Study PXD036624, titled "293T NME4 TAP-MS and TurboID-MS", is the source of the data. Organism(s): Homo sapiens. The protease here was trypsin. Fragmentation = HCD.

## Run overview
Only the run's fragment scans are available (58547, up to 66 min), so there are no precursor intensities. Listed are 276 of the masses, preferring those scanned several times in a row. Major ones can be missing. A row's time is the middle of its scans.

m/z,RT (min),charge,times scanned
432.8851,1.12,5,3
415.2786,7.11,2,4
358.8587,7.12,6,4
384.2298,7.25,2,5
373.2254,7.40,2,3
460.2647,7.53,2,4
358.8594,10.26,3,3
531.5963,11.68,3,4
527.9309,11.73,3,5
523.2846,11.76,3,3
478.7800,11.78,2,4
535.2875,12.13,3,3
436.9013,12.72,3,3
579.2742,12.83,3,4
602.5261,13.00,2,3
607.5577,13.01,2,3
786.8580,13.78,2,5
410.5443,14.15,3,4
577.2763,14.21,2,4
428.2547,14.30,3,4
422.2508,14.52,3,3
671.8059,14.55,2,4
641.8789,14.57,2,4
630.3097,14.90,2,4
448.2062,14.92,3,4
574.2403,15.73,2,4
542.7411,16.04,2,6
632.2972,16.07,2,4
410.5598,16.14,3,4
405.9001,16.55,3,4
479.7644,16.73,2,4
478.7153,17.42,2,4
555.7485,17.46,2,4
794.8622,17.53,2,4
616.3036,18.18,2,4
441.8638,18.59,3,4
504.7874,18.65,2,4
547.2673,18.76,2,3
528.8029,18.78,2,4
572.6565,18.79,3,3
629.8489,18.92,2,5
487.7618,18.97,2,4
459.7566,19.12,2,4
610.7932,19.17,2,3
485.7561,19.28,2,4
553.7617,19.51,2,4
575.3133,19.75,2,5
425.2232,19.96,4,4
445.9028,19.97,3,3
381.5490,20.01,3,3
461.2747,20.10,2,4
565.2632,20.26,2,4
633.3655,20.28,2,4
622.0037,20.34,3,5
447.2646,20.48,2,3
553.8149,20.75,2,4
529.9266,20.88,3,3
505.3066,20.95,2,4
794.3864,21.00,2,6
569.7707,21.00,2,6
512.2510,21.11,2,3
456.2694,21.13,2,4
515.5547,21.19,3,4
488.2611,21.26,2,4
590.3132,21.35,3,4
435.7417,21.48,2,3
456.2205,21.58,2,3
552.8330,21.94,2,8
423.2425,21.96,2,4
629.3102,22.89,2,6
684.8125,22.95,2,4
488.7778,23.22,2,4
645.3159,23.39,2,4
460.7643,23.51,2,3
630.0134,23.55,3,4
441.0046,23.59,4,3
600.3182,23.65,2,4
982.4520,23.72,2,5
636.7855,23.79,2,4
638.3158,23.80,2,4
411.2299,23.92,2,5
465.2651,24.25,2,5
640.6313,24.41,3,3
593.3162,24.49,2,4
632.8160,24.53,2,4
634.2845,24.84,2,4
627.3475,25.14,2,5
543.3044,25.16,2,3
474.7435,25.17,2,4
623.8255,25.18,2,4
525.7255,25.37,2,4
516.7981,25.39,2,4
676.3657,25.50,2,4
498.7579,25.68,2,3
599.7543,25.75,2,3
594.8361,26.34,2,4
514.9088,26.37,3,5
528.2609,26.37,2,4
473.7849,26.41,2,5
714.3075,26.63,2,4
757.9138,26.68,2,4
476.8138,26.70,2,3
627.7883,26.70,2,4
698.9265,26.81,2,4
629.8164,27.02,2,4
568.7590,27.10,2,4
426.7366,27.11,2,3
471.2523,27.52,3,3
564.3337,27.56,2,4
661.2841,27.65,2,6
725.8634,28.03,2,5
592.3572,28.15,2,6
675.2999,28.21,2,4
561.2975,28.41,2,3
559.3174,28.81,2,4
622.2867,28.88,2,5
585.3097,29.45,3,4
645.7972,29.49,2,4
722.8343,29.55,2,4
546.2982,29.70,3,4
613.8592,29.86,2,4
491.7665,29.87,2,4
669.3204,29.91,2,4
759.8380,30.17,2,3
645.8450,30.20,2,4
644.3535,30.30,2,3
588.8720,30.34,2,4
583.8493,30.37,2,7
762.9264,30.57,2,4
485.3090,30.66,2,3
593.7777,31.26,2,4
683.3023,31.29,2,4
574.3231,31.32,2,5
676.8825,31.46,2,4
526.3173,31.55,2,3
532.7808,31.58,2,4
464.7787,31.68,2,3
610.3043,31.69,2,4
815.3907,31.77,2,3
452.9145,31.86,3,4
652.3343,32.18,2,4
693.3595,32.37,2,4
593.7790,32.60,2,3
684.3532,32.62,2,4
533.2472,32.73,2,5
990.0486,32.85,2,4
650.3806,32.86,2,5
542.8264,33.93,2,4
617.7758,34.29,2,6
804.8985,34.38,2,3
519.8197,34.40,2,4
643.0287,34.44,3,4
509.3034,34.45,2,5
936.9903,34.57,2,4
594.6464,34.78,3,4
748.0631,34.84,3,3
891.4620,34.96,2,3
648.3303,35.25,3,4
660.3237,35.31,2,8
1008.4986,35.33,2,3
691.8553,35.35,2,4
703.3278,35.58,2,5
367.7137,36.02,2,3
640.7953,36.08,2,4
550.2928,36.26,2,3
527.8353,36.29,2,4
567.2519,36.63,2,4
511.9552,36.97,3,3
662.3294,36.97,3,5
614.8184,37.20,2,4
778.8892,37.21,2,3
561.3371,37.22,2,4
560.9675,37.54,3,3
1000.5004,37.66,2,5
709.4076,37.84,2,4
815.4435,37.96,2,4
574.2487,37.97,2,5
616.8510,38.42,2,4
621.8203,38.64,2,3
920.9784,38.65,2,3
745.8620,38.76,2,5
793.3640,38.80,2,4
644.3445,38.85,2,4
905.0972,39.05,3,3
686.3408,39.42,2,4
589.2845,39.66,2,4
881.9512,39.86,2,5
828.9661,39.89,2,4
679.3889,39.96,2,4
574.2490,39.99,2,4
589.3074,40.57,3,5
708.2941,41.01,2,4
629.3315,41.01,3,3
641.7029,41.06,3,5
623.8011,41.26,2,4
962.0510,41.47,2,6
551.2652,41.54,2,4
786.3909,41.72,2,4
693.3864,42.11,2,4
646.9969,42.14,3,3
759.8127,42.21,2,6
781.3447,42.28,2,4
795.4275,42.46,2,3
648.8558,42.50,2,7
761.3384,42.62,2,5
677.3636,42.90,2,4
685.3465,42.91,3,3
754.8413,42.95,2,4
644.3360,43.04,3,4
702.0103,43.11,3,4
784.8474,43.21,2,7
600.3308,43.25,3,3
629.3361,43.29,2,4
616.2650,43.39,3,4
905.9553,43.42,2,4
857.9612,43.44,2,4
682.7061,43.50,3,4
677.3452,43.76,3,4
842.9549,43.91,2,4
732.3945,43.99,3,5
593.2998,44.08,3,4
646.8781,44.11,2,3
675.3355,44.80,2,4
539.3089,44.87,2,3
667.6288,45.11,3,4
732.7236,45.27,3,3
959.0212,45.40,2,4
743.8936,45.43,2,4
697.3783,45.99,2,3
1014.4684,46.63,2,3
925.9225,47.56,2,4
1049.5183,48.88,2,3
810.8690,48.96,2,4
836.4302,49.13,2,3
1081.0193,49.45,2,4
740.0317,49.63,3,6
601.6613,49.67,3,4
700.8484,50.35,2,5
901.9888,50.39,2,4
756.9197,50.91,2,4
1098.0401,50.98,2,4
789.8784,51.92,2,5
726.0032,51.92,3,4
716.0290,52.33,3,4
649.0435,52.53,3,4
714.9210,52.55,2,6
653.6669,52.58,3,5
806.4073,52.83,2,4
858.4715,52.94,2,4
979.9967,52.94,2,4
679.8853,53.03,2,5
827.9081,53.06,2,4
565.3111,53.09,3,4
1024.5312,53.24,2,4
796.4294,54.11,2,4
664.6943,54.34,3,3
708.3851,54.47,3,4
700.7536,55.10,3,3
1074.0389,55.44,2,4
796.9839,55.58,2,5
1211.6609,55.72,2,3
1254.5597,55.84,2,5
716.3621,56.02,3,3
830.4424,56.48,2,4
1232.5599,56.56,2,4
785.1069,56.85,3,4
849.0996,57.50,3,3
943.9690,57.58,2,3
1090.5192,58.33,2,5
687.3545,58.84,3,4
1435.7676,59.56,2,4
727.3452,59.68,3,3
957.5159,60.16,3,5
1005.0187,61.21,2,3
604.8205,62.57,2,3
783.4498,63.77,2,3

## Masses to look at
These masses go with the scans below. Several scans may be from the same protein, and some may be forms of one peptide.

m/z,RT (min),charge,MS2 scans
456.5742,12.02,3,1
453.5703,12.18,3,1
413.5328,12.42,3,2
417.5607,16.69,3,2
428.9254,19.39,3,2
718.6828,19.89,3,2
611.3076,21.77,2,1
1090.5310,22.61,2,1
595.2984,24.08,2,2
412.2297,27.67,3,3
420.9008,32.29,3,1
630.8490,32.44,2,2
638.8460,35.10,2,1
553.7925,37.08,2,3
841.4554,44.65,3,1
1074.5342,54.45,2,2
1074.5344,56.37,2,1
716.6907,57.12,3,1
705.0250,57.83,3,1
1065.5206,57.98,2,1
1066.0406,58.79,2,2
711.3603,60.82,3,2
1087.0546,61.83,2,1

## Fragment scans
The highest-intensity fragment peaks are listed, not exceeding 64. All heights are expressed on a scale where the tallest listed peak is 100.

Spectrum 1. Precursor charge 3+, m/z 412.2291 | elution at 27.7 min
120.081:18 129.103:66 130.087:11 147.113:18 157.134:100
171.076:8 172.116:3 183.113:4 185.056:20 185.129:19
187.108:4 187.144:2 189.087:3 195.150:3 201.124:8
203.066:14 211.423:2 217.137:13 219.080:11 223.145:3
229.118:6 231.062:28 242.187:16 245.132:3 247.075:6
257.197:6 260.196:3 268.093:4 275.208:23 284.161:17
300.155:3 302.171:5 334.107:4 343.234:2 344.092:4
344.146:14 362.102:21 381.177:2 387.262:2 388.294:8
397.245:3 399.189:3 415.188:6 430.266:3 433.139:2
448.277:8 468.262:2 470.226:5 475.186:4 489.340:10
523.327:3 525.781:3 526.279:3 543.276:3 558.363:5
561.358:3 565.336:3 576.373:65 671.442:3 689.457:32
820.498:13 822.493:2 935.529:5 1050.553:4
Ion assignments: 147.113 = y1+; 275.208 = y2+; 388.294 = y3+; 489.340 = y4+; 576.373 = y5+; 689.457 = y6+; 820.498 = y7+; 935.529 = y8+; 468.262 = y8++; 1050.553 = y9+; 525.781 = y9++; 185.129 = b2+; 300.155 = b3+; 129.103 = y1-H2O+; 130.087 = y1-NH3+; 257.197 = y2-H2O+; 558.363 = y5-H2O+; 671.442 = y6-H2O+; 157.134 = a2+; 171.076 = internal-ST-H2O; 183.113 = internal-IS-H2O; 189.087 = internal-ST; 201.124 = internal-IS; 203.066 = internal-DD-CO; 217.137 = internal-MI-CO; 219.080 = internal-DM-CO; 229.118 = internal-LD; 231.062 = internal-DD; 242.187 = internal-LK; 245.132 = internal-MI; 247.075 = internal-DM; 284.161 = internal-IST-H2O; 302.171 = internal-IST; 343.234 = internal-TLK; 344.146 = internal-LDD; 362.102 = internal-DDM; 430.266 = internal-STLK; 475.186 = internal-LDDM; 526.279 = y9++ M+1
Peptide matches:
* ALDDMISTLKK: very high
From: T-complex protein 1 subunit gamma (CCT3, P49368)

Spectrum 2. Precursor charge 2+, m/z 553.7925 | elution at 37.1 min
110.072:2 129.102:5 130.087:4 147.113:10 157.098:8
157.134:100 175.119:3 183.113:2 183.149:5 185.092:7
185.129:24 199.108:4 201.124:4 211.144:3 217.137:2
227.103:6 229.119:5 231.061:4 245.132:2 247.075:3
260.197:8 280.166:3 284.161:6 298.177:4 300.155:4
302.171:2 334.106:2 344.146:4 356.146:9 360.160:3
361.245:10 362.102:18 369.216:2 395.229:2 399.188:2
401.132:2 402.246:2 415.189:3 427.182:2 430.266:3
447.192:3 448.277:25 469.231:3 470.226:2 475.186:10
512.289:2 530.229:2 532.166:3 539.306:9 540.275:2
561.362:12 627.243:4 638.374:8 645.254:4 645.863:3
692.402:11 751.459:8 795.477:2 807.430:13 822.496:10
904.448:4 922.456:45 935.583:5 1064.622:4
Against scan 1, the neutral mass is about 128.10 Da lighter. Recurring here: scan 1's b2+, b3+ and y1+. Moved by the same mass: that scan's y3+ to 260.197 (y2+ here), y4+ to 361.245 (y3+ here), y5+ to 448.277 (y4+ here), y6+ to 561.362 (y5+ here), y7+ to 692.402 (y6+ here).
Ion assignments: 147.113 = y1+; 260.197 = y2+; 361.245 = y3+; 448.277 = y4+; 561.362 = y5+; 692.402 = y6+; 807.430 = y7+; 922.456 = y8+; 185.129 = b2+; 300.155 = b3+; 129.102 = y1-H2O+; 130.087 = y1-NH3+; 430.266 = y4-H2O+; 904.448 = y8-H2O+; 157.134 = a2+; 183.113 = internal-IS-H2O; 201.124 = internal-IS; 217.137 = internal-MI-CO; 229.119 = internal-LD; 231.061 = internal-DD; 245.132 = internal-MI; 247.075 = internal-DM; 284.161 = internal-IST-H2O; 302.171 = internal-IST; 344.146 = internal-LDD; 360.160 = internal-DMI; 362.102 = internal-DDM; 447.192 = internal-DMIS; 475.186 = internal-LDDM
Peptide matches:
* ALDDMISTLK: very high
From: T-complex protein 1 subunit gamma (CCT3, P49368)
Probably mixed in: SPIAPEELALVHNLR, charge 3, m/z 553.65; its peaks: 175.119 = y1+; 185.092 = b2+; 298.177 = b3+; 369.216 = b4+; 402.246 = y3+; 539.306 = y4+; 638.374 = y5+; 751.459 = y6+; 822.496 = y7+; 935.583 = y8+; 1064.622 = y9+

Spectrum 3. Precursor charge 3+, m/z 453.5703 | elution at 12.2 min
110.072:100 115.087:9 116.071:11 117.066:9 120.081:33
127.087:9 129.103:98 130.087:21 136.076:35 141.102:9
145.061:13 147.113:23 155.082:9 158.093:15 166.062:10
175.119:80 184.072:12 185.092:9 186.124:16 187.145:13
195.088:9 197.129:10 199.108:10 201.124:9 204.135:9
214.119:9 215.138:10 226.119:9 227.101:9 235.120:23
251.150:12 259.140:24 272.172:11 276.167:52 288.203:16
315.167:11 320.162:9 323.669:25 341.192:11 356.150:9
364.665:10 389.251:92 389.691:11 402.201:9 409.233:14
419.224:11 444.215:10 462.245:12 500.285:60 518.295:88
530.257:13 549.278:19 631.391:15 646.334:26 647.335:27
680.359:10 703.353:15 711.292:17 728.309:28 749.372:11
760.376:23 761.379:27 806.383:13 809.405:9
Ion assignments: 175.119 = y1+; 276.167 = y2+; 389.251 = y3+; 518.295 = y4+; 186.124 = b2+; 315.167 = b3+; 402.201 = b4+; 530.257 = b5+; 364.665 = b7++; 158.093 = y1-NH3+; 259.140 = y2-NH3+; 500.285 = y4-H2O+; 711.292 = b7-NH3+; 356.150 = b7-NH3++
Peptide matches:
* KGESQT(-18.01)DIEITR: low
* KGESQTD(-18.01)IEITR: low
The fragments leave the site open.
From: T-complex protein 1 subunit gamma (CCT3, P49368)

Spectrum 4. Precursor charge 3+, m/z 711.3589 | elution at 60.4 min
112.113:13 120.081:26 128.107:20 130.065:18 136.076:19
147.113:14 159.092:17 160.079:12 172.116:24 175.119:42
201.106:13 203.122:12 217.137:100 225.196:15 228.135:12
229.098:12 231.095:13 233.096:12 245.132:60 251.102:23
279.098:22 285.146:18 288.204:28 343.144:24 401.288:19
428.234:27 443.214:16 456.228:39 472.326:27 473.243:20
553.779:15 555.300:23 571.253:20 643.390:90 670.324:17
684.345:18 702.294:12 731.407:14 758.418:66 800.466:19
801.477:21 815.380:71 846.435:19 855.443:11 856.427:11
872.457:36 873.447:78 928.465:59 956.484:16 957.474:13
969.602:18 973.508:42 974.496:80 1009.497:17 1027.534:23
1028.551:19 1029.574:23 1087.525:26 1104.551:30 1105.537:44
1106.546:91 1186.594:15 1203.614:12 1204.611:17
Ion assignments: 175.119 = y1+; 288.204 = y2+; 401.288 = y3+; 472.326 = y4+; 643.390 = y6+; 758.418 = y7+; 873.447 = y8+; 974.496 = y9+; 1105.537 = y10+; 1204.611 = y11+; 245.132 = b2+; 473.243 = b4+; 815.380 = b8+; 928.465 = b9+; 1027.534 = b10+; 956.484 = y9-H2O+; 957.474 = y9-NH3+; 1087.525 = y10-H2O+; 1186.594 = y11-H2O+; 217.137 = a2+; 228.135 = internal-GGI; 233.096 = internal-MT; 343.144 = internal-PMGG; 456.228 = internal-PMGGI; 555.300 = internal-PMGGIV
Peptide matches:
* MLLDPMGGIVMTN(+0.98)DGNAILR: moderate
* MLLDPMGGIVMTNDGNAILR at M+1: very low
A deamidated peptide is hard to tell from a heavier isotope of the unmodified one.
From: T-complex protein 1 subunit gamma (CCT3, P49368)

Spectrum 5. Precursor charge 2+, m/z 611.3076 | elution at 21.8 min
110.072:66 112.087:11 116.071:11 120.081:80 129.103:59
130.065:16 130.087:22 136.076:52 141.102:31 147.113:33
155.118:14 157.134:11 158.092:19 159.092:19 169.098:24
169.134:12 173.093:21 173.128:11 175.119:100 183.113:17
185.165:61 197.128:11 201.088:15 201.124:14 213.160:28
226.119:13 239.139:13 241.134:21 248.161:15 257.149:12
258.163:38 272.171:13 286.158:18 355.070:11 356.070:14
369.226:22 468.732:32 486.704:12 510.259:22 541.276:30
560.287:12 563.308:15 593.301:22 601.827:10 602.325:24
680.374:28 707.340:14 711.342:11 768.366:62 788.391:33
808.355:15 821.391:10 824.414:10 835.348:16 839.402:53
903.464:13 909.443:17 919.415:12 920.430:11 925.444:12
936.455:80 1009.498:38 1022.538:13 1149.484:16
Ion assignments: 175.119 = y1+; 711.342 = y7+; 768.366 = y8+; 839.402 = y9+; 936.455 = y10+; 468.732 = y10++; 286.158 = b2+; 158.092 = y1-NH3+; 821.391 = y9-H2O+; 258.163 = a2+; 226.119 = internal-PAG; 112.087 = imm(R-NH3); 120.081 = imm(F); 159.092 = imm(W)
Peptide matches:
* WVPAGGSTGFSR: high
From: Protein enabled homolog (ENAH, Q8N8S7)

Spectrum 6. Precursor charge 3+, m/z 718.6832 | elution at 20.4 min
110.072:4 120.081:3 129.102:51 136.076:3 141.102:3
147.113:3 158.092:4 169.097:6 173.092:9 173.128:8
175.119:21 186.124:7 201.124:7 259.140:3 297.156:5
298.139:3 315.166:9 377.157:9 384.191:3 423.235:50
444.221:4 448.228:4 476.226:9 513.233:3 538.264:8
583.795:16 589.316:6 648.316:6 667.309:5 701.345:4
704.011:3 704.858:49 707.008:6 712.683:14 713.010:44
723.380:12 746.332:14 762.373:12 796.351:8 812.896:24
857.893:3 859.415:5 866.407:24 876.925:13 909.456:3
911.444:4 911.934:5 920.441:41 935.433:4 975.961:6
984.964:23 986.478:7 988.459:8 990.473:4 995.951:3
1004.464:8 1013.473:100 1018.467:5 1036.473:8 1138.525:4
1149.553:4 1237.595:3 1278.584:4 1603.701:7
Ion assignments: 175.119 = y1+; 423.235 = y3+; 538.264 = y4+; 667.309 = y5+; 796.351 = y6+; 583.795 = y9++; 648.316 = y10++; 704.858 = y11++; 762.373 = y12++; 812.896 = y13++; 876.925 = y14++; 920.441 = y15++; 984.964 = y16++; 1013.473 = y17++; 186.124 = b2+; 315.166 = b3+; 746.332 = b7+; 859.415 = b8+; 988.459 = b9+; 866.407 = b15++; 990.473 = b17++; 158.092 = y1-NH3+; 259.140 = y2-NH3+; 1036.473 = y8-NH3+; 1149.553 = y9-NH3+; 911.444 = y15-H2O++; 911.934 = y15-NH3++; 975.961 = y16-H2O++; 1004.464 = y17-H2O++; 169.097 = b2-NH3+; 297.156 = b3-H2O+; 298.139 = b3-NH3+; 384.191 = b4-H2O+; 513.233 = b5-NH3+; 857.893 = b15-NH3++; 712.683 = prec-H2O+++; 713.010 = prec-NH3+++; 120.081 = imm(F)
Peptide matches:
* KGESQTDIEITREEDFTR: very high
From: T-complex protein 1 subunit gamma (CCT3, P49368)

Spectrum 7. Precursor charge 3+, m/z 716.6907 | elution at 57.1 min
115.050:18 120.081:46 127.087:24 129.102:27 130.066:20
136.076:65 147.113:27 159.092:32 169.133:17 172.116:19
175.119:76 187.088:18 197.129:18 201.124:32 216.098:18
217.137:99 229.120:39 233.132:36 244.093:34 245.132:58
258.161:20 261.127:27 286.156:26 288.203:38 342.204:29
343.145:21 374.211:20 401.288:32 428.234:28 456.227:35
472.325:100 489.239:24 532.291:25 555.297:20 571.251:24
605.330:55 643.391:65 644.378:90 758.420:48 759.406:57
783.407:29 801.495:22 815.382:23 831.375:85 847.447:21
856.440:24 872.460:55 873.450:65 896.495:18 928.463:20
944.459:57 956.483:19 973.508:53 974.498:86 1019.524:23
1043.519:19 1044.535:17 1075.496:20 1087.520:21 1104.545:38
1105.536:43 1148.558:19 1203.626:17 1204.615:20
Ion assignments: 175.119 = y1+; 288.203 = y2+; 401.288 = y3+; 472.325 = y4+; 643.391 = y6+; 758.420 = y7+; 872.460 = y8+; 973.508 = y9+; 1104.545 = y10+; 1203.626 = y11+; 261.127 = b2+; 374.211 = b3+; 489.239 = b4+; 831.375 = b8+; 944.459 = b9+; 1043.519 = b10+; 956.483 = y9-NH3+; 1087.520 = y10-NH3+; 197.129 = b2-CH4SO+; 233.132 = a2+; 342.204 = internal-LLD; 343.145 = internal-PMGG; 456.227 = internal-PMGGI; 555.297 = internal-PMGGIV
Peptide matches:
* M(+15.99)LLDPMGGIVMTNDGNAILR at M+1: low
* M(+15.99)LLDPMGGIVMTN(+0.98)DGNAILR: very low
* M(+15.99)LLDPMGGIVMTNDGN(+0.98)AILR: very low
From: T-complex protein 1 subunit gamma (CCT3, P49368)

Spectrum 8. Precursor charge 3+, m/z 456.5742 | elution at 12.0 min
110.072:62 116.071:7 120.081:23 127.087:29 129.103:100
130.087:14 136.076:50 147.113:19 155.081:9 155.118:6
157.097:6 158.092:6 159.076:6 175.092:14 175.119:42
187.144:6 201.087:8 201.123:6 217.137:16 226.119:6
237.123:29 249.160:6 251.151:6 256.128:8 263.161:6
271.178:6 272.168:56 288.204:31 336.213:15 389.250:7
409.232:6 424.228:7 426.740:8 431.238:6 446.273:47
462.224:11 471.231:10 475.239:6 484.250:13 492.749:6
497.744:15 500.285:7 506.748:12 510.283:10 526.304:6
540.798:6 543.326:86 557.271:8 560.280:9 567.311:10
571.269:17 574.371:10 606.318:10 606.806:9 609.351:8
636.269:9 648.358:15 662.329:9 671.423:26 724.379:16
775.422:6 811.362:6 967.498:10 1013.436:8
Ion assignments: 175.119 = y1+; 272.168 = y2+; 409.232 = y3+; 510.283 = y4+; 609.351 = y5+; 724.379 = y6+; 426.740 = y7++; 967.498 = y8+; 484.250 = y8++; 540.798 = y9++; 606.318 = y10++; 157.097 = b2+; 158.092 = y1-NH3+; 475.239 = y8-H2O++; 129.103 = a2+; 110.072 = imm(H)
Peptide matches:
* GVMIN(+0.98)KDVTHPR: very high
From: T-complex protein 1 subunit gamma (CCT3, P49368)

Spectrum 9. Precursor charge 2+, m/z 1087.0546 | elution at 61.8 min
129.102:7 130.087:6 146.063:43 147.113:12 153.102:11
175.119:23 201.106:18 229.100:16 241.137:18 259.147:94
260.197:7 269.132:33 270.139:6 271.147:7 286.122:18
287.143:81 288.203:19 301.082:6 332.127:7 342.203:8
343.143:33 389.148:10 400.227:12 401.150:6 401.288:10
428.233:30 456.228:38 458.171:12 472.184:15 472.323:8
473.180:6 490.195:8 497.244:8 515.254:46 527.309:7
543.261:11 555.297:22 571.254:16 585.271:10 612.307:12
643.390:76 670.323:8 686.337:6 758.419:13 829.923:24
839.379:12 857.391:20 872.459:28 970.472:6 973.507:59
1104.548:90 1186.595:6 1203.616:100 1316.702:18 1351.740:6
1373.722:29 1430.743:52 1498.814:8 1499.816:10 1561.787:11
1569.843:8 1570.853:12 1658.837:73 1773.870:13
Ion assignments: 175.119 = y1+; 288.203 = y2+; 401.288 = y3+; 472.323 = y4+; 643.390 = y6+; 758.419 = y7+; 872.459 = y8+; 973.507 = y9+; 1104.548 = y10+; 1203.616 = y11+; 1316.702 = y12+; 1373.722 = y13+; 1430.743 = y14+; 1561.787 = y15+; 1658.837 = y16+; 829.923 = y16++; 1773.870 = y17+; 287.143 = b2+; 400.227 = b3+; 515.254 = b4+; 612.307 = b5+; 857.391 = b8+; 970.472 = b9+; 1186.595 = y11-NH3+; 269.132 = b2-H2O+; 497.244 = b4-H2O+; 839.379 = b8-H2O+; 146.063 = a1+; 259.147 = a2+; 201.106 = internal-PM-CO; 229.100 = internal-PM; 286.122 = internal-PMG; 342.203 = internal-LLD; 343.143 = internal-PMGG; 401.150 = internal-DPMG; 456.228 = internal-PMGGI; 555.297 = internal-PMGGIV
Peptide matches:
* (+42.01)-MLLDPMGGIVMTNDGNAILR: low
From: T-complex protein 1 subunit gamma (CCT3, P49368), if the peptide is right

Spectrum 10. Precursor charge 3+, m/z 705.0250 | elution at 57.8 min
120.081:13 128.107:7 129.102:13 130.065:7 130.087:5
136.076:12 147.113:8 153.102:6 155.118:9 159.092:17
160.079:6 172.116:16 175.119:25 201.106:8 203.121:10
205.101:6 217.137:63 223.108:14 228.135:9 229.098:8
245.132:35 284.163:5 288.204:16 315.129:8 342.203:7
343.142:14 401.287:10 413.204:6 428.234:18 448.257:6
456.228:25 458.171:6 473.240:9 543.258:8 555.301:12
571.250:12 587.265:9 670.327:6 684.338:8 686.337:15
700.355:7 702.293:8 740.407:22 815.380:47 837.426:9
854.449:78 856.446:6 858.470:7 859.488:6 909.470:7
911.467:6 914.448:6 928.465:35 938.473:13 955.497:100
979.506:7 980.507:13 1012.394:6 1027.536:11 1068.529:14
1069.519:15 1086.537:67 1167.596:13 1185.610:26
Ion assignments: 175.119 = y1+; 288.204 = y2+; 401.287 = y3+; 740.407 = y7+; 854.449 = y8+; 955.497 = y9+; 1086.537 = y10+; 1185.610 = y11+; 245.132 = b2+; 473.240 = b4+; 815.380 = b8+; 928.465 = b9+; 1027.536 = b10+; 837.426 = y8-NH3+; 938.473 = y9-NH3+; 1068.529 = y10-H2O+; 1069.519 = y10-NH3+; 1167.596 = y11-H2O+; 217.137 = a2+; 228.135 = internal-GGI; 342.203 = internal-LLD; 343.142 = internal-PMGG; 456.228 = internal-PMGGI; 555.301 = internal-PMGGIV
Peptide matches:
* MLLDPMGGIVMTND(-18.01)GNAILR: high
From: T-complex protein 1 subunit gamma (CCT3, P49368)

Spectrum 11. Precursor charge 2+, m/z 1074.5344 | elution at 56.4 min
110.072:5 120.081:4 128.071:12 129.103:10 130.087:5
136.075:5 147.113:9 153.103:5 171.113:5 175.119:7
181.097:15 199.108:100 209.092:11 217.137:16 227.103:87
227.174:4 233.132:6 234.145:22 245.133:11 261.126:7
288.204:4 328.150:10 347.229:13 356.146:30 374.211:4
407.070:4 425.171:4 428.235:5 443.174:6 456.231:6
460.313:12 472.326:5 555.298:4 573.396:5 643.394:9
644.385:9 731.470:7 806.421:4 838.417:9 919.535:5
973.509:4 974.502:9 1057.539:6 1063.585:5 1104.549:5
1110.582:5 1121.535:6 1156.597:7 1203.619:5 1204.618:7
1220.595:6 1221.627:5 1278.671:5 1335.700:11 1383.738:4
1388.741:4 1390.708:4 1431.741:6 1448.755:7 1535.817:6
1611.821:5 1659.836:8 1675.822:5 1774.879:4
Relative to scan 10, this peptide measures about 35.00 Da heavier. The peaks in common include scan 10's b2+, y1+ and y2+. Moved by the same mass: scan 10's y10+ to 1121.535, y11+ to 1220.595.
Ion assignments: 175.119 = y1+; 288.204 = y2+; 472.326 = y4+; 643.394 = y6+; 974.502 = y9+; 1121.535 = y10+; 1220.595 = y11+; 1390.708 = y13+; 1675.822 = y16+; 838.417 = y16++; 245.133 = b2+; 1057.539 = y10-CH4SO+; 1156.597 = y11-CH4SO+; 1383.738 = y14-CH4SO+; 1611.821 = y16-CH4SO+; 217.137 = a2+
Peptide matches:
* MLLDPMGGIVM(+15.99)TN(+0.98)DGNAILR: low
* MLLDPMGGIVM(+15.99)TNDGN(+0.98)AILR: very low
The fragments leave the site open.
From: T-complex protein 1 subunit gamma (CCT3, P49368)

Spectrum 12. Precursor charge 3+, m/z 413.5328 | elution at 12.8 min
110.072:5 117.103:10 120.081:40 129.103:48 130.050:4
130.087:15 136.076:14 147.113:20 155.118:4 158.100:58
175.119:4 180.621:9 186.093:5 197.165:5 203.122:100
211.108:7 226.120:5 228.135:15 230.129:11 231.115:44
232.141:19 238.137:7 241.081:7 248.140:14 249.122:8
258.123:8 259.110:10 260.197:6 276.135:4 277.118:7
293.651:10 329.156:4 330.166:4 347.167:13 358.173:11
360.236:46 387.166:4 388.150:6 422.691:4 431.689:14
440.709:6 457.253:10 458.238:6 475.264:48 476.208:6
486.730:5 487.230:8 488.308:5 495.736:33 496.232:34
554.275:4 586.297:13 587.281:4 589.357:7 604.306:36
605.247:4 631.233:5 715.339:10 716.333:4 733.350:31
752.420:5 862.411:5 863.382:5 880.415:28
Ion assignments: 147.113 = y1+; 360.236 = y3+; 180.621 = y3++; 475.264 = y4+; 238.137 = y4++; 604.306 = y5+; 733.350 = y6+; 880.415 = y7+; 440.709 = y7++; 554.275 = y9++; 231.115 = b2+; 129.103 = y1-H2O+; 130.087 = y1-NH3+; 457.253 = y4-H2O+; 458.238 = y4-NH3+; 586.297 = y5-H2O+; 587.281 = y5-NH3+; 293.651 = y5-H2O++; 715.339 = y6-H2O+; 358.173 = y6-H2O++; 862.411 = y7-H2O+; 863.382 = y7-NH3+; 495.736 = y8-H2O++; 496.232 = y8-NH3++; 203.122 = a2+; 228.135 = internal-VQ; 248.140 = internal-QF-CO; 249.122 = internal-FE-CO; 259.110 = internal-FE-H2O; 276.135 = internal-QF; 277.118 = internal-FE; 329.156 = internal-N(+0.98)GR; 120.081 = imm(F)
Peptide matches:
* MVQFEEN(+0.98)GRK: very high
From: T-complex protein 1 subunit gamma (CCT3, P49368)

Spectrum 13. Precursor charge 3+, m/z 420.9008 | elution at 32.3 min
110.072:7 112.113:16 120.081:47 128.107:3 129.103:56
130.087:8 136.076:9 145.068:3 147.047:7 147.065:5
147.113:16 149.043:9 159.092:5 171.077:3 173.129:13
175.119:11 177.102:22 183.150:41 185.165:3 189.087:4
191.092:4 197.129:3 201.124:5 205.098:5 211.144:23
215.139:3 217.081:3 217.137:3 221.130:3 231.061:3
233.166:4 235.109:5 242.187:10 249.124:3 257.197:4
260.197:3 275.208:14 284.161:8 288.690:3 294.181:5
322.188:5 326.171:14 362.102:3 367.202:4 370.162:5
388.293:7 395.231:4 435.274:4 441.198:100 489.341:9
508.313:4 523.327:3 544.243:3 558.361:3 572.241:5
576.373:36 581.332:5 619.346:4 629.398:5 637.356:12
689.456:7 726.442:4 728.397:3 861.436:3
Compared with scan 1, the neutral mass is about 26.02 Da heavier. Shared peaks include scan 1's y1+, y2+, y3+, y4+, y5+ and y6+. Shifted by that mass: that scan's b2+ to 211.144, b3+ to 326.171.
Ion assignments: 147.113 = y1+; 275.208 = y2+; 388.293 = y3+; 489.341 = y4+; 576.373 = y5+; 288.690 = y5++; 689.456 = y6+; 211.144 = b2+; 326.171 = b3+; 441.198 = b4+; 572.241 = b5+; 129.103 = y1-H2O+; 130.087 = y1-NH3+; 257.197 = y2-H2O+; 558.361 = y5-H2O+; 183.150 = a2+; 544.243 = a5+; 171.077 = internal-ST-H2O; 173.129 = internal-IS-CO; 189.087 = internal-ST; 197.129 = internal-TL-H2O; 201.124 = internal-IS; 215.139 = internal-TL; 231.061 = internal-DD; 242.187 = internal-LK; 362.102 = internal-DDM
Peptide matches:
* (+26.02)-ALDDMISTLKK: high
From: T-complex protein 1 subunit gamma (CCT3, P49368)

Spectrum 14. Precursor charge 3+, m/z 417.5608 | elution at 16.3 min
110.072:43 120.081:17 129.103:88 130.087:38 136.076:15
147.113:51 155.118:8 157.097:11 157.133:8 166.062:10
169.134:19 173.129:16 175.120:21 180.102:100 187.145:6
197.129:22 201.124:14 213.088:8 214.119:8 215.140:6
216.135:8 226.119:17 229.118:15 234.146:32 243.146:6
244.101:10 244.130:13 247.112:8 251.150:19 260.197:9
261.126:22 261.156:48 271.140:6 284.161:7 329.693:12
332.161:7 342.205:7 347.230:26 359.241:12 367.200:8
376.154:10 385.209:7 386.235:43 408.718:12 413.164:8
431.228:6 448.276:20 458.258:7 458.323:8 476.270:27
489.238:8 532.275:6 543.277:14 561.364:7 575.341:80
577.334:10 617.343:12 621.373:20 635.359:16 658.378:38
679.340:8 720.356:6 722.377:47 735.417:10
Compared with scan 2, this peptide measures about 144.09 Da heavier. The peaks in common include scan 2's y1+, y2+, y4+ and y5+.
Ion assignments: 147.113 = y1+; 260.197 = y2+; 448.276 = y4+; 561.364 = y5+; 543.277 = b5+; 129.103 = y1-H2O+; 130.087 = y1-NH3+
Peptide matches:
* KALDDM(+15.99)ISTLK: high
From: T-complex protein 1 subunit gamma (CCT3, P49368)

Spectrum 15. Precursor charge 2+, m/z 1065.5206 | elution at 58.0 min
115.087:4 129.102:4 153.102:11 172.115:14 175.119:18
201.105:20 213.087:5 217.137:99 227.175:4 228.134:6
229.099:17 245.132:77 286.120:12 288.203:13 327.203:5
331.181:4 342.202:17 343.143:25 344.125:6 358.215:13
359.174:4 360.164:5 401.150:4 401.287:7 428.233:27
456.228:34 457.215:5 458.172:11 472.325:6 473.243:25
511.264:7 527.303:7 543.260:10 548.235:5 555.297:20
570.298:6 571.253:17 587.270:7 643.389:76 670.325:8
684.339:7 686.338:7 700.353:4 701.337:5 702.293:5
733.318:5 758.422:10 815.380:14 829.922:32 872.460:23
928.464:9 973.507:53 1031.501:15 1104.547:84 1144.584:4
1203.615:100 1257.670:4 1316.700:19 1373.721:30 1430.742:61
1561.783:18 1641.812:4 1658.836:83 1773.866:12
Ion assignments: -
Peptide matches: no peptide assigned

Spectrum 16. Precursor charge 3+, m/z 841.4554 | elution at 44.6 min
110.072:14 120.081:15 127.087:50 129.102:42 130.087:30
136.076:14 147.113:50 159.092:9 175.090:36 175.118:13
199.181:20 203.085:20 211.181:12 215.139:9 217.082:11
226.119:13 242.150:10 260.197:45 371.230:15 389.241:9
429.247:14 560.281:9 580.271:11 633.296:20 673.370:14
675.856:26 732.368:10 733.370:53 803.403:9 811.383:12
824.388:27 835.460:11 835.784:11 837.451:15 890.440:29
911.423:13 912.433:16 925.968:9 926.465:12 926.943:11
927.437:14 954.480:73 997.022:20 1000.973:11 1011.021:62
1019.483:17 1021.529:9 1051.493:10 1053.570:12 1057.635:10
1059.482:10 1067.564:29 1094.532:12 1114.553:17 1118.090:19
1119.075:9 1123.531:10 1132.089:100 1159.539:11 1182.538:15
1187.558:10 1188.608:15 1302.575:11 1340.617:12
Ion assignments: -
Peptide matches: unknown

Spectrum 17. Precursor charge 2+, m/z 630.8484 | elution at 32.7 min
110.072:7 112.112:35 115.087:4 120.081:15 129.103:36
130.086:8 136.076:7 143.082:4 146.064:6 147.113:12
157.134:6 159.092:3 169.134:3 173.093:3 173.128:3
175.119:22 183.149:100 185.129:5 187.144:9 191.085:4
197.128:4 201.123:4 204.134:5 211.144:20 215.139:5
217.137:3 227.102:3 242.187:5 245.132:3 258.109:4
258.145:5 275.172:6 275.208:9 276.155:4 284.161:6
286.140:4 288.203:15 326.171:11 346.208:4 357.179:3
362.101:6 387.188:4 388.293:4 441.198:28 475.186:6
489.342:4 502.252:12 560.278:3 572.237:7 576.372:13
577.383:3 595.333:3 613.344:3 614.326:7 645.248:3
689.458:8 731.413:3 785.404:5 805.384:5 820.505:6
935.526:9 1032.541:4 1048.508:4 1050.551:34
Same neutral mass as scan 13, at another charge and at about the same time. Shared peaks include that scan's b4+, b5+, y1+, y2+, y3+, y4+, y5+ and y6+.
Ion assignments: 147.113 = y1+; 275.208 = y2+; 388.293 = y3+; 489.342 = y4+; 576.372 = y5+; 689.458 = y6+; 820.505 = y7+; 935.526 = y8+; 1050.551 = y9+; 211.144 = b2+; 326.171 = b3+; 441.198 = b4+; 572.237 = b5+; 129.103 = y1-H2O+; 130.086 = y1-NH3+; 1032.541 = y9-H2O+; 183.149 = a2+; 173.128 = internal-IS-CO; 187.144 = internal-TL-CO; 197.128 = internal-TL-H2O; 201.123 = internal-IS; 215.139 = internal-TL; 217.137 = internal-MI-CO; 242.187 = internal-LK; 245.132 = internal-MI; 362.101 = internal-DDM; 475.186 = internal-LDDM
Peptide matches:
* (+26.02)-ALDDMISTLKK: moderate
From: T-complex protein 1 subunit gamma (CCT3, P49368), if the peptide is right

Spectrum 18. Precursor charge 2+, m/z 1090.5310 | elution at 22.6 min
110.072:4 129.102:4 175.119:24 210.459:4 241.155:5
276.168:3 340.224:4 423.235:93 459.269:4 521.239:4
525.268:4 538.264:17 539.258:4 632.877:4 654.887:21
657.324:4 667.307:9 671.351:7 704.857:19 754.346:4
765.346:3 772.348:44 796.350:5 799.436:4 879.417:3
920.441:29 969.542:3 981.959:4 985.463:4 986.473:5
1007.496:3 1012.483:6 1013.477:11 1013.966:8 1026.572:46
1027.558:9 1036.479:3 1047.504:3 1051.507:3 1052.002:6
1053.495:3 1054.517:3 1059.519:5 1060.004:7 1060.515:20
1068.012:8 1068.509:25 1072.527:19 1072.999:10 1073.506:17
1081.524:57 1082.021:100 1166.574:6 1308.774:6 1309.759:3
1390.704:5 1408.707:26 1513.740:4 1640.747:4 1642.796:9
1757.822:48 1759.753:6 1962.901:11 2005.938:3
Compared with scan 6, the neutral mass is about 26.02 Da heavier. The peaks in common include that scan's y1+, y3+, y4+, y5+, y6+, y11++, y15++ and y17++. Moved by the same mass, divided by the ion's charge: that scan's b7+ to 772.348, b15++ to 879.417.
Ion assignments: 175.119 = y1+; 276.168 = y2+; 423.235 = y3+; 538.264 = y4+; 667.307 = y5+; 796.350 = y6+; 1053.495 = y8+; 1166.574 = y9+; 1408.707 = y11+; 704.857 = y11++; 920.441 = y15++; 1013.477 = y17++; 657.324 = b6+; 772.348 = b7+; 1513.740 = b13+; 1642.796 = b14+; 1757.822 = b15+; 879.417 = b15++; 2005.938 = b17+; 521.239 = y4-NH3+; 1036.479 = y8-NH3+; 1390.704 = y11-H2O+; 754.346 = b7-H2O+; 1081.524 = prec-H2O++; 1082.021 = prec-NH3++
Peptide matches:
* (+26.02)-KGESQTDIEITREEDFTR: high
From: T-complex protein 1 subunit gamma (CCT3, P49368)

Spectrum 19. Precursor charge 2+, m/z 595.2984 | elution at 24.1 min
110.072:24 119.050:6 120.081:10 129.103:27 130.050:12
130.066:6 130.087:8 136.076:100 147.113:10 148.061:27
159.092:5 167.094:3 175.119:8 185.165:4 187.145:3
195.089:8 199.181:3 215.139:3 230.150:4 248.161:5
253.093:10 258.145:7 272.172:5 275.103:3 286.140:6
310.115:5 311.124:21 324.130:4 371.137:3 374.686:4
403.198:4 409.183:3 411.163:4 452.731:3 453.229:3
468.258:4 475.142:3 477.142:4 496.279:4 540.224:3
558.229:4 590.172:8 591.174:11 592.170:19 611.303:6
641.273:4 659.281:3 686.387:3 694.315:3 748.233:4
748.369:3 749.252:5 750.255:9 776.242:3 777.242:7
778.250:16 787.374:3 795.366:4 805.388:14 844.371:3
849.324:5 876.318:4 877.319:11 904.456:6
Ion assignments: -
Peptide matches: no peptide assigned

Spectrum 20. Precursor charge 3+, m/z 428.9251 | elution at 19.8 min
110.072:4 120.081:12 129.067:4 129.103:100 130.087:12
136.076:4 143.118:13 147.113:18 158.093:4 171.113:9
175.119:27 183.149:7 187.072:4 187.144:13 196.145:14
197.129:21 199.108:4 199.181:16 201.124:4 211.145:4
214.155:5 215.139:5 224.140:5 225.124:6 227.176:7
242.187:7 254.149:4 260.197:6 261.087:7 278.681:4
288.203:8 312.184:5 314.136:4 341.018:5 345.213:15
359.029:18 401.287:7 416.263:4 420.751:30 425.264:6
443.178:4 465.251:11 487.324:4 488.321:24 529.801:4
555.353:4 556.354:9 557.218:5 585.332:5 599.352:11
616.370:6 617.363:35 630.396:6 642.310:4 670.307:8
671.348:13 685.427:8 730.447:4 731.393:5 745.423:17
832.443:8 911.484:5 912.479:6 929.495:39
Ion assignments: 175.119 = y1+; 288.203 = y2+; 401.287 = y3+; 488.321 = y4+; 745.423 = y6+; 529.801 = y9++; 227.176 = b2+; 158.093 = y1-NH3+; 599.352 = y5-NH3+; 199.181 = a2+
Peptide matches:
* LLELAEQSLLR: very high
From: PRAME family member 12 (PRAMEF12, O95522)
Probably mixed in: ILKPTDENLLK, charge 3, m/z 428.59; its peaks: 147.113 = y1+; 260.197 = y2+; 487.324 = y4+; 616.370 = y5+; 731.393 = y6+; 832.443 = y7+; 911.484 = b8+; 929.495 = y8+

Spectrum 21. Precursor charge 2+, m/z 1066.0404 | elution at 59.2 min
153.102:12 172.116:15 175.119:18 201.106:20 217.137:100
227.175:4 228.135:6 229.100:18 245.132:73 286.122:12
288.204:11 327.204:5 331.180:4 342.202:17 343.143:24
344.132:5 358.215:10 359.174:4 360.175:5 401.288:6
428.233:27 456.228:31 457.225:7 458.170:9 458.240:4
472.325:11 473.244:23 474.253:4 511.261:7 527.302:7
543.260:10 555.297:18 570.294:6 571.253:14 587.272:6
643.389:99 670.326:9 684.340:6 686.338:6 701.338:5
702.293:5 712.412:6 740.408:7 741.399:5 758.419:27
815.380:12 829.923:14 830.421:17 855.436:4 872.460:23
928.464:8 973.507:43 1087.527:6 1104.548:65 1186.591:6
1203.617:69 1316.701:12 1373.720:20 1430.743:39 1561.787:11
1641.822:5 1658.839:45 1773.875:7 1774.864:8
Against scan 10, the neutral mass is about 18.01 Da heavier. Recurring here: that scan's b2+, b4+, b8+, b9+, y1+, y2+ and y3+. Moved by the same mass: scan 10's y7+ to 758.419, y8+ to 872.460, y9+ to 973.507, y10+ to 1104.548, y11+ to 1203.617.
Ion assignments: 175.119 = y1+; 288.204 = y2+; 401.288 = y3+; 472.325 = y4+; 643.389 = y6+; 758.419 = y7+; 872.460 = y8+; 973.507 = y9+; 1104.548 = y10+; 1203.617 = y11+; 1316.701 = y12+; 1373.720 = y13+; 1430.743 = y14+; 1561.787 = y15+; 1658.839 = y16+; 829.923 = y16++; 1773.875 = y17+; 245.132 = b2+; 358.215 = b3+; 473.244 = b4+; 570.294 = b5+; 701.338 = b6+; 815.380 = b8+; 928.464 = b9+; 740.408 = y7-H2O+; 855.436 = y8-NH3+; 1087.527 = y10-NH3+; 1186.591 = y11-NH3+; 1641.822 = y16-NH3+; 217.137 = a2+; 201.106 = internal-PM-CO; 227.175 = internal-LL; 228.135 = internal-GGI; 229.100 = internal-PM; 286.122 = internal-PMG; 327.204 = internal-GGIV; 342.202 = internal-LLD; 343.143 = internal-PMGG; 359.174 = internal-MGGI; 456.228 = internal-PMGGI; 555.297 = internal-PMGGIV; 830.421 = y16++ M+1; 1774.864 = y17+ M+1
Peptide matches:
* MLLDPMGGIVMTNDGNAILR: very high
From: T-complex protein 1 subunit gamma (CCT3, P49368)

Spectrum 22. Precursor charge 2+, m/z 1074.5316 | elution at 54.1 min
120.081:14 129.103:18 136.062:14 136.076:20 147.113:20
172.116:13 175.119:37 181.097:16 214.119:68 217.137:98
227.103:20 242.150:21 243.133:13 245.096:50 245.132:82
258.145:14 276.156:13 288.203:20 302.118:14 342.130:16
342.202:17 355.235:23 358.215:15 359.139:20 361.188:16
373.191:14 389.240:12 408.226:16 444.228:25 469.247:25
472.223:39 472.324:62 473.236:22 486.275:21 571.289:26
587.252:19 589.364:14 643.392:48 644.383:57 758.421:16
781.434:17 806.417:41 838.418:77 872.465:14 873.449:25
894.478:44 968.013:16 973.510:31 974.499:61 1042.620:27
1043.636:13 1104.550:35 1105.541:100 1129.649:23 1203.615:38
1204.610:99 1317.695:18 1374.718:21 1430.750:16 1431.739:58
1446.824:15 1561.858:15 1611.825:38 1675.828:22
Compared with scan 21, this peptide measures about 16.98 Da heavier. Shared peaks include scan 21's b2+, b3+, y1+, y2+, y4+, y6+ and y7+. Shifted by that mass, divided by the ion's charge: that scan's y16+ to 1675.828, y16++ to 838.418.
Ion assignments: 175.119 = y1+; 288.203 = y2+; 472.324 = y4+; 643.392 = y6+; 758.421 = y7+; 873.449 = y8+; 974.499 = y9+; 1105.541 = y10+; 1204.610 = y11+; 1317.695 = y12+; 1374.718 = y13+; 1431.739 = y14+; 1675.828 = y16+; 838.418 = y16++; 245.132 = b2+; 358.215 = b3+; 1611.825 = y16-CH4SO+; 806.417 = y16-CH4SO++; 217.137 = a2+; 245.096 = internal-PM(+15.99); 302.118 = internal-PM(+15.99)G; 342.202 = internal-LLD; 359.139 = internal-PM(+15.99)GG; 472.223 = internal-PM(+15.99)GGI
Peptide matches:
* MLLDPM(+15.99)GGIVMTN(+0.98)DGNAILR: high
* MLLDPM(+15.99)GGIVMTNDGN(+0.98)AILR: very low
The fragments leave the site open.
From: T-complex protein 1 subunit gamma (CCT3, P49368)

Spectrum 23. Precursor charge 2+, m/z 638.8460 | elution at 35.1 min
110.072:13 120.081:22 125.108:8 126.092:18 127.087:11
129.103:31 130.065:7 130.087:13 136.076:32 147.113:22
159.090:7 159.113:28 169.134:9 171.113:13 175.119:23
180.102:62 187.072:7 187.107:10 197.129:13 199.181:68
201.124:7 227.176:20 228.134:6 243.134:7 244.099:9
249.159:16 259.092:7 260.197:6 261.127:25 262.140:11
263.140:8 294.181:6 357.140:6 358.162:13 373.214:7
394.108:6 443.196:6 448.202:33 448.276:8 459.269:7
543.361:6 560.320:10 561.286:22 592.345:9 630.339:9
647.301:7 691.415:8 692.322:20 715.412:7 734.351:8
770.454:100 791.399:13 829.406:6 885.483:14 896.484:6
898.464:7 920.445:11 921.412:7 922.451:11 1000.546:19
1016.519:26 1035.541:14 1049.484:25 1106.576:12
Ion assignments: 147.113 = y1+; 260.197 = y2+; 448.276 = y4+; 922.451 = y8+; 1035.541 = y9+; 1106.576 = y10+; 171.113 = b1+; 829.406 = b7+; 129.103 = y1-H2O+; 130.087 = y1-NH3+
Peptide matches:
* (+42.01)-KALDDMISTLK: low
From: T-complex protein 1 subunit gamma (CCT3, P49368), if the peptide is right

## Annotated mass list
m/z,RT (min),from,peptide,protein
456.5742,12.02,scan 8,GVMIN(+0.98)KDVTHPR,CCT3
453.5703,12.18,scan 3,KGESQT(-18.01)DIEITR (site uncertain),CCT3
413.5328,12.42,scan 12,MVQFEEN(+0.98)GRK,CCT3
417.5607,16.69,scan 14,KALDDM(+15.99)ISTLK,CCT3
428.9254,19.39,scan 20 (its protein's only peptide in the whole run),LLELAEQSLLR,PRAMEF12 (rests on one peptide)
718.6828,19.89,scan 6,KGESQTDIEITREEDFTR,CCT3
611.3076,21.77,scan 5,WVPAGGSTGFSR,ENAH
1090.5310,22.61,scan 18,(+26.02)-KGESQTDIEITREEDFTR,CCT3
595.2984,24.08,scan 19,unassigned,-
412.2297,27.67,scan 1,ALDDMISTLKK,CCT3
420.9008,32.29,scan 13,(+26.02)-ALDDMISTLKK,CCT3
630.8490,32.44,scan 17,(+26.02)-ALDDMISTLKK (uncertain),"CCT3, if the peptide is right"
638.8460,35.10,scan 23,(+42.01)-KALDDMISTLK (only a guess),"CCT3, if the peptide is right"
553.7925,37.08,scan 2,ALDDMISTLK,CCT3
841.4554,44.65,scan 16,unassigned,-
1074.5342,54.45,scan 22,MLLDPM(+15.99)GGIVMTN(+0.98)DGNAILR (site uncertain),CCT3
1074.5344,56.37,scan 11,MLLDPMGGIVM(+15.99)TN(+0.98)DGNAILR (site uncertain),CCT3
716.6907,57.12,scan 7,M(+15.99)LLDPMGGIVMTNDGNAILR at M+1 (modification uncertain),CCT3
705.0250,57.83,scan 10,MLLDPMGGIVMTND(-18.01)GNAILR,CCT3
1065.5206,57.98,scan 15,unassigned,-
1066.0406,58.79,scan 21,MLLDPMGGIVMTNDGNAILR,CCT3
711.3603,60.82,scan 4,MLLDPMGGIVMTN(+0.98)DGNAILR (uncertain),CCT3
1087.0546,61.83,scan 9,(+42.01)-MLLDPMGGIVMTNDGNAILR (only a guess),"CCT3, if the peptide is right"

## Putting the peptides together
- Scans 1, 2, 3, 4, 6, 7, 8, 10, 11, 12, 13, 14, 18, 21 and 22: 8 peptides of T-complex protein 1 subunit gamma (CCT3, P49368). These scans cover residues 49-68, 128-139, 182-191, 217-228 and 249-266 of its 545 residues. Scans 9, 17 and 23 may belong here too.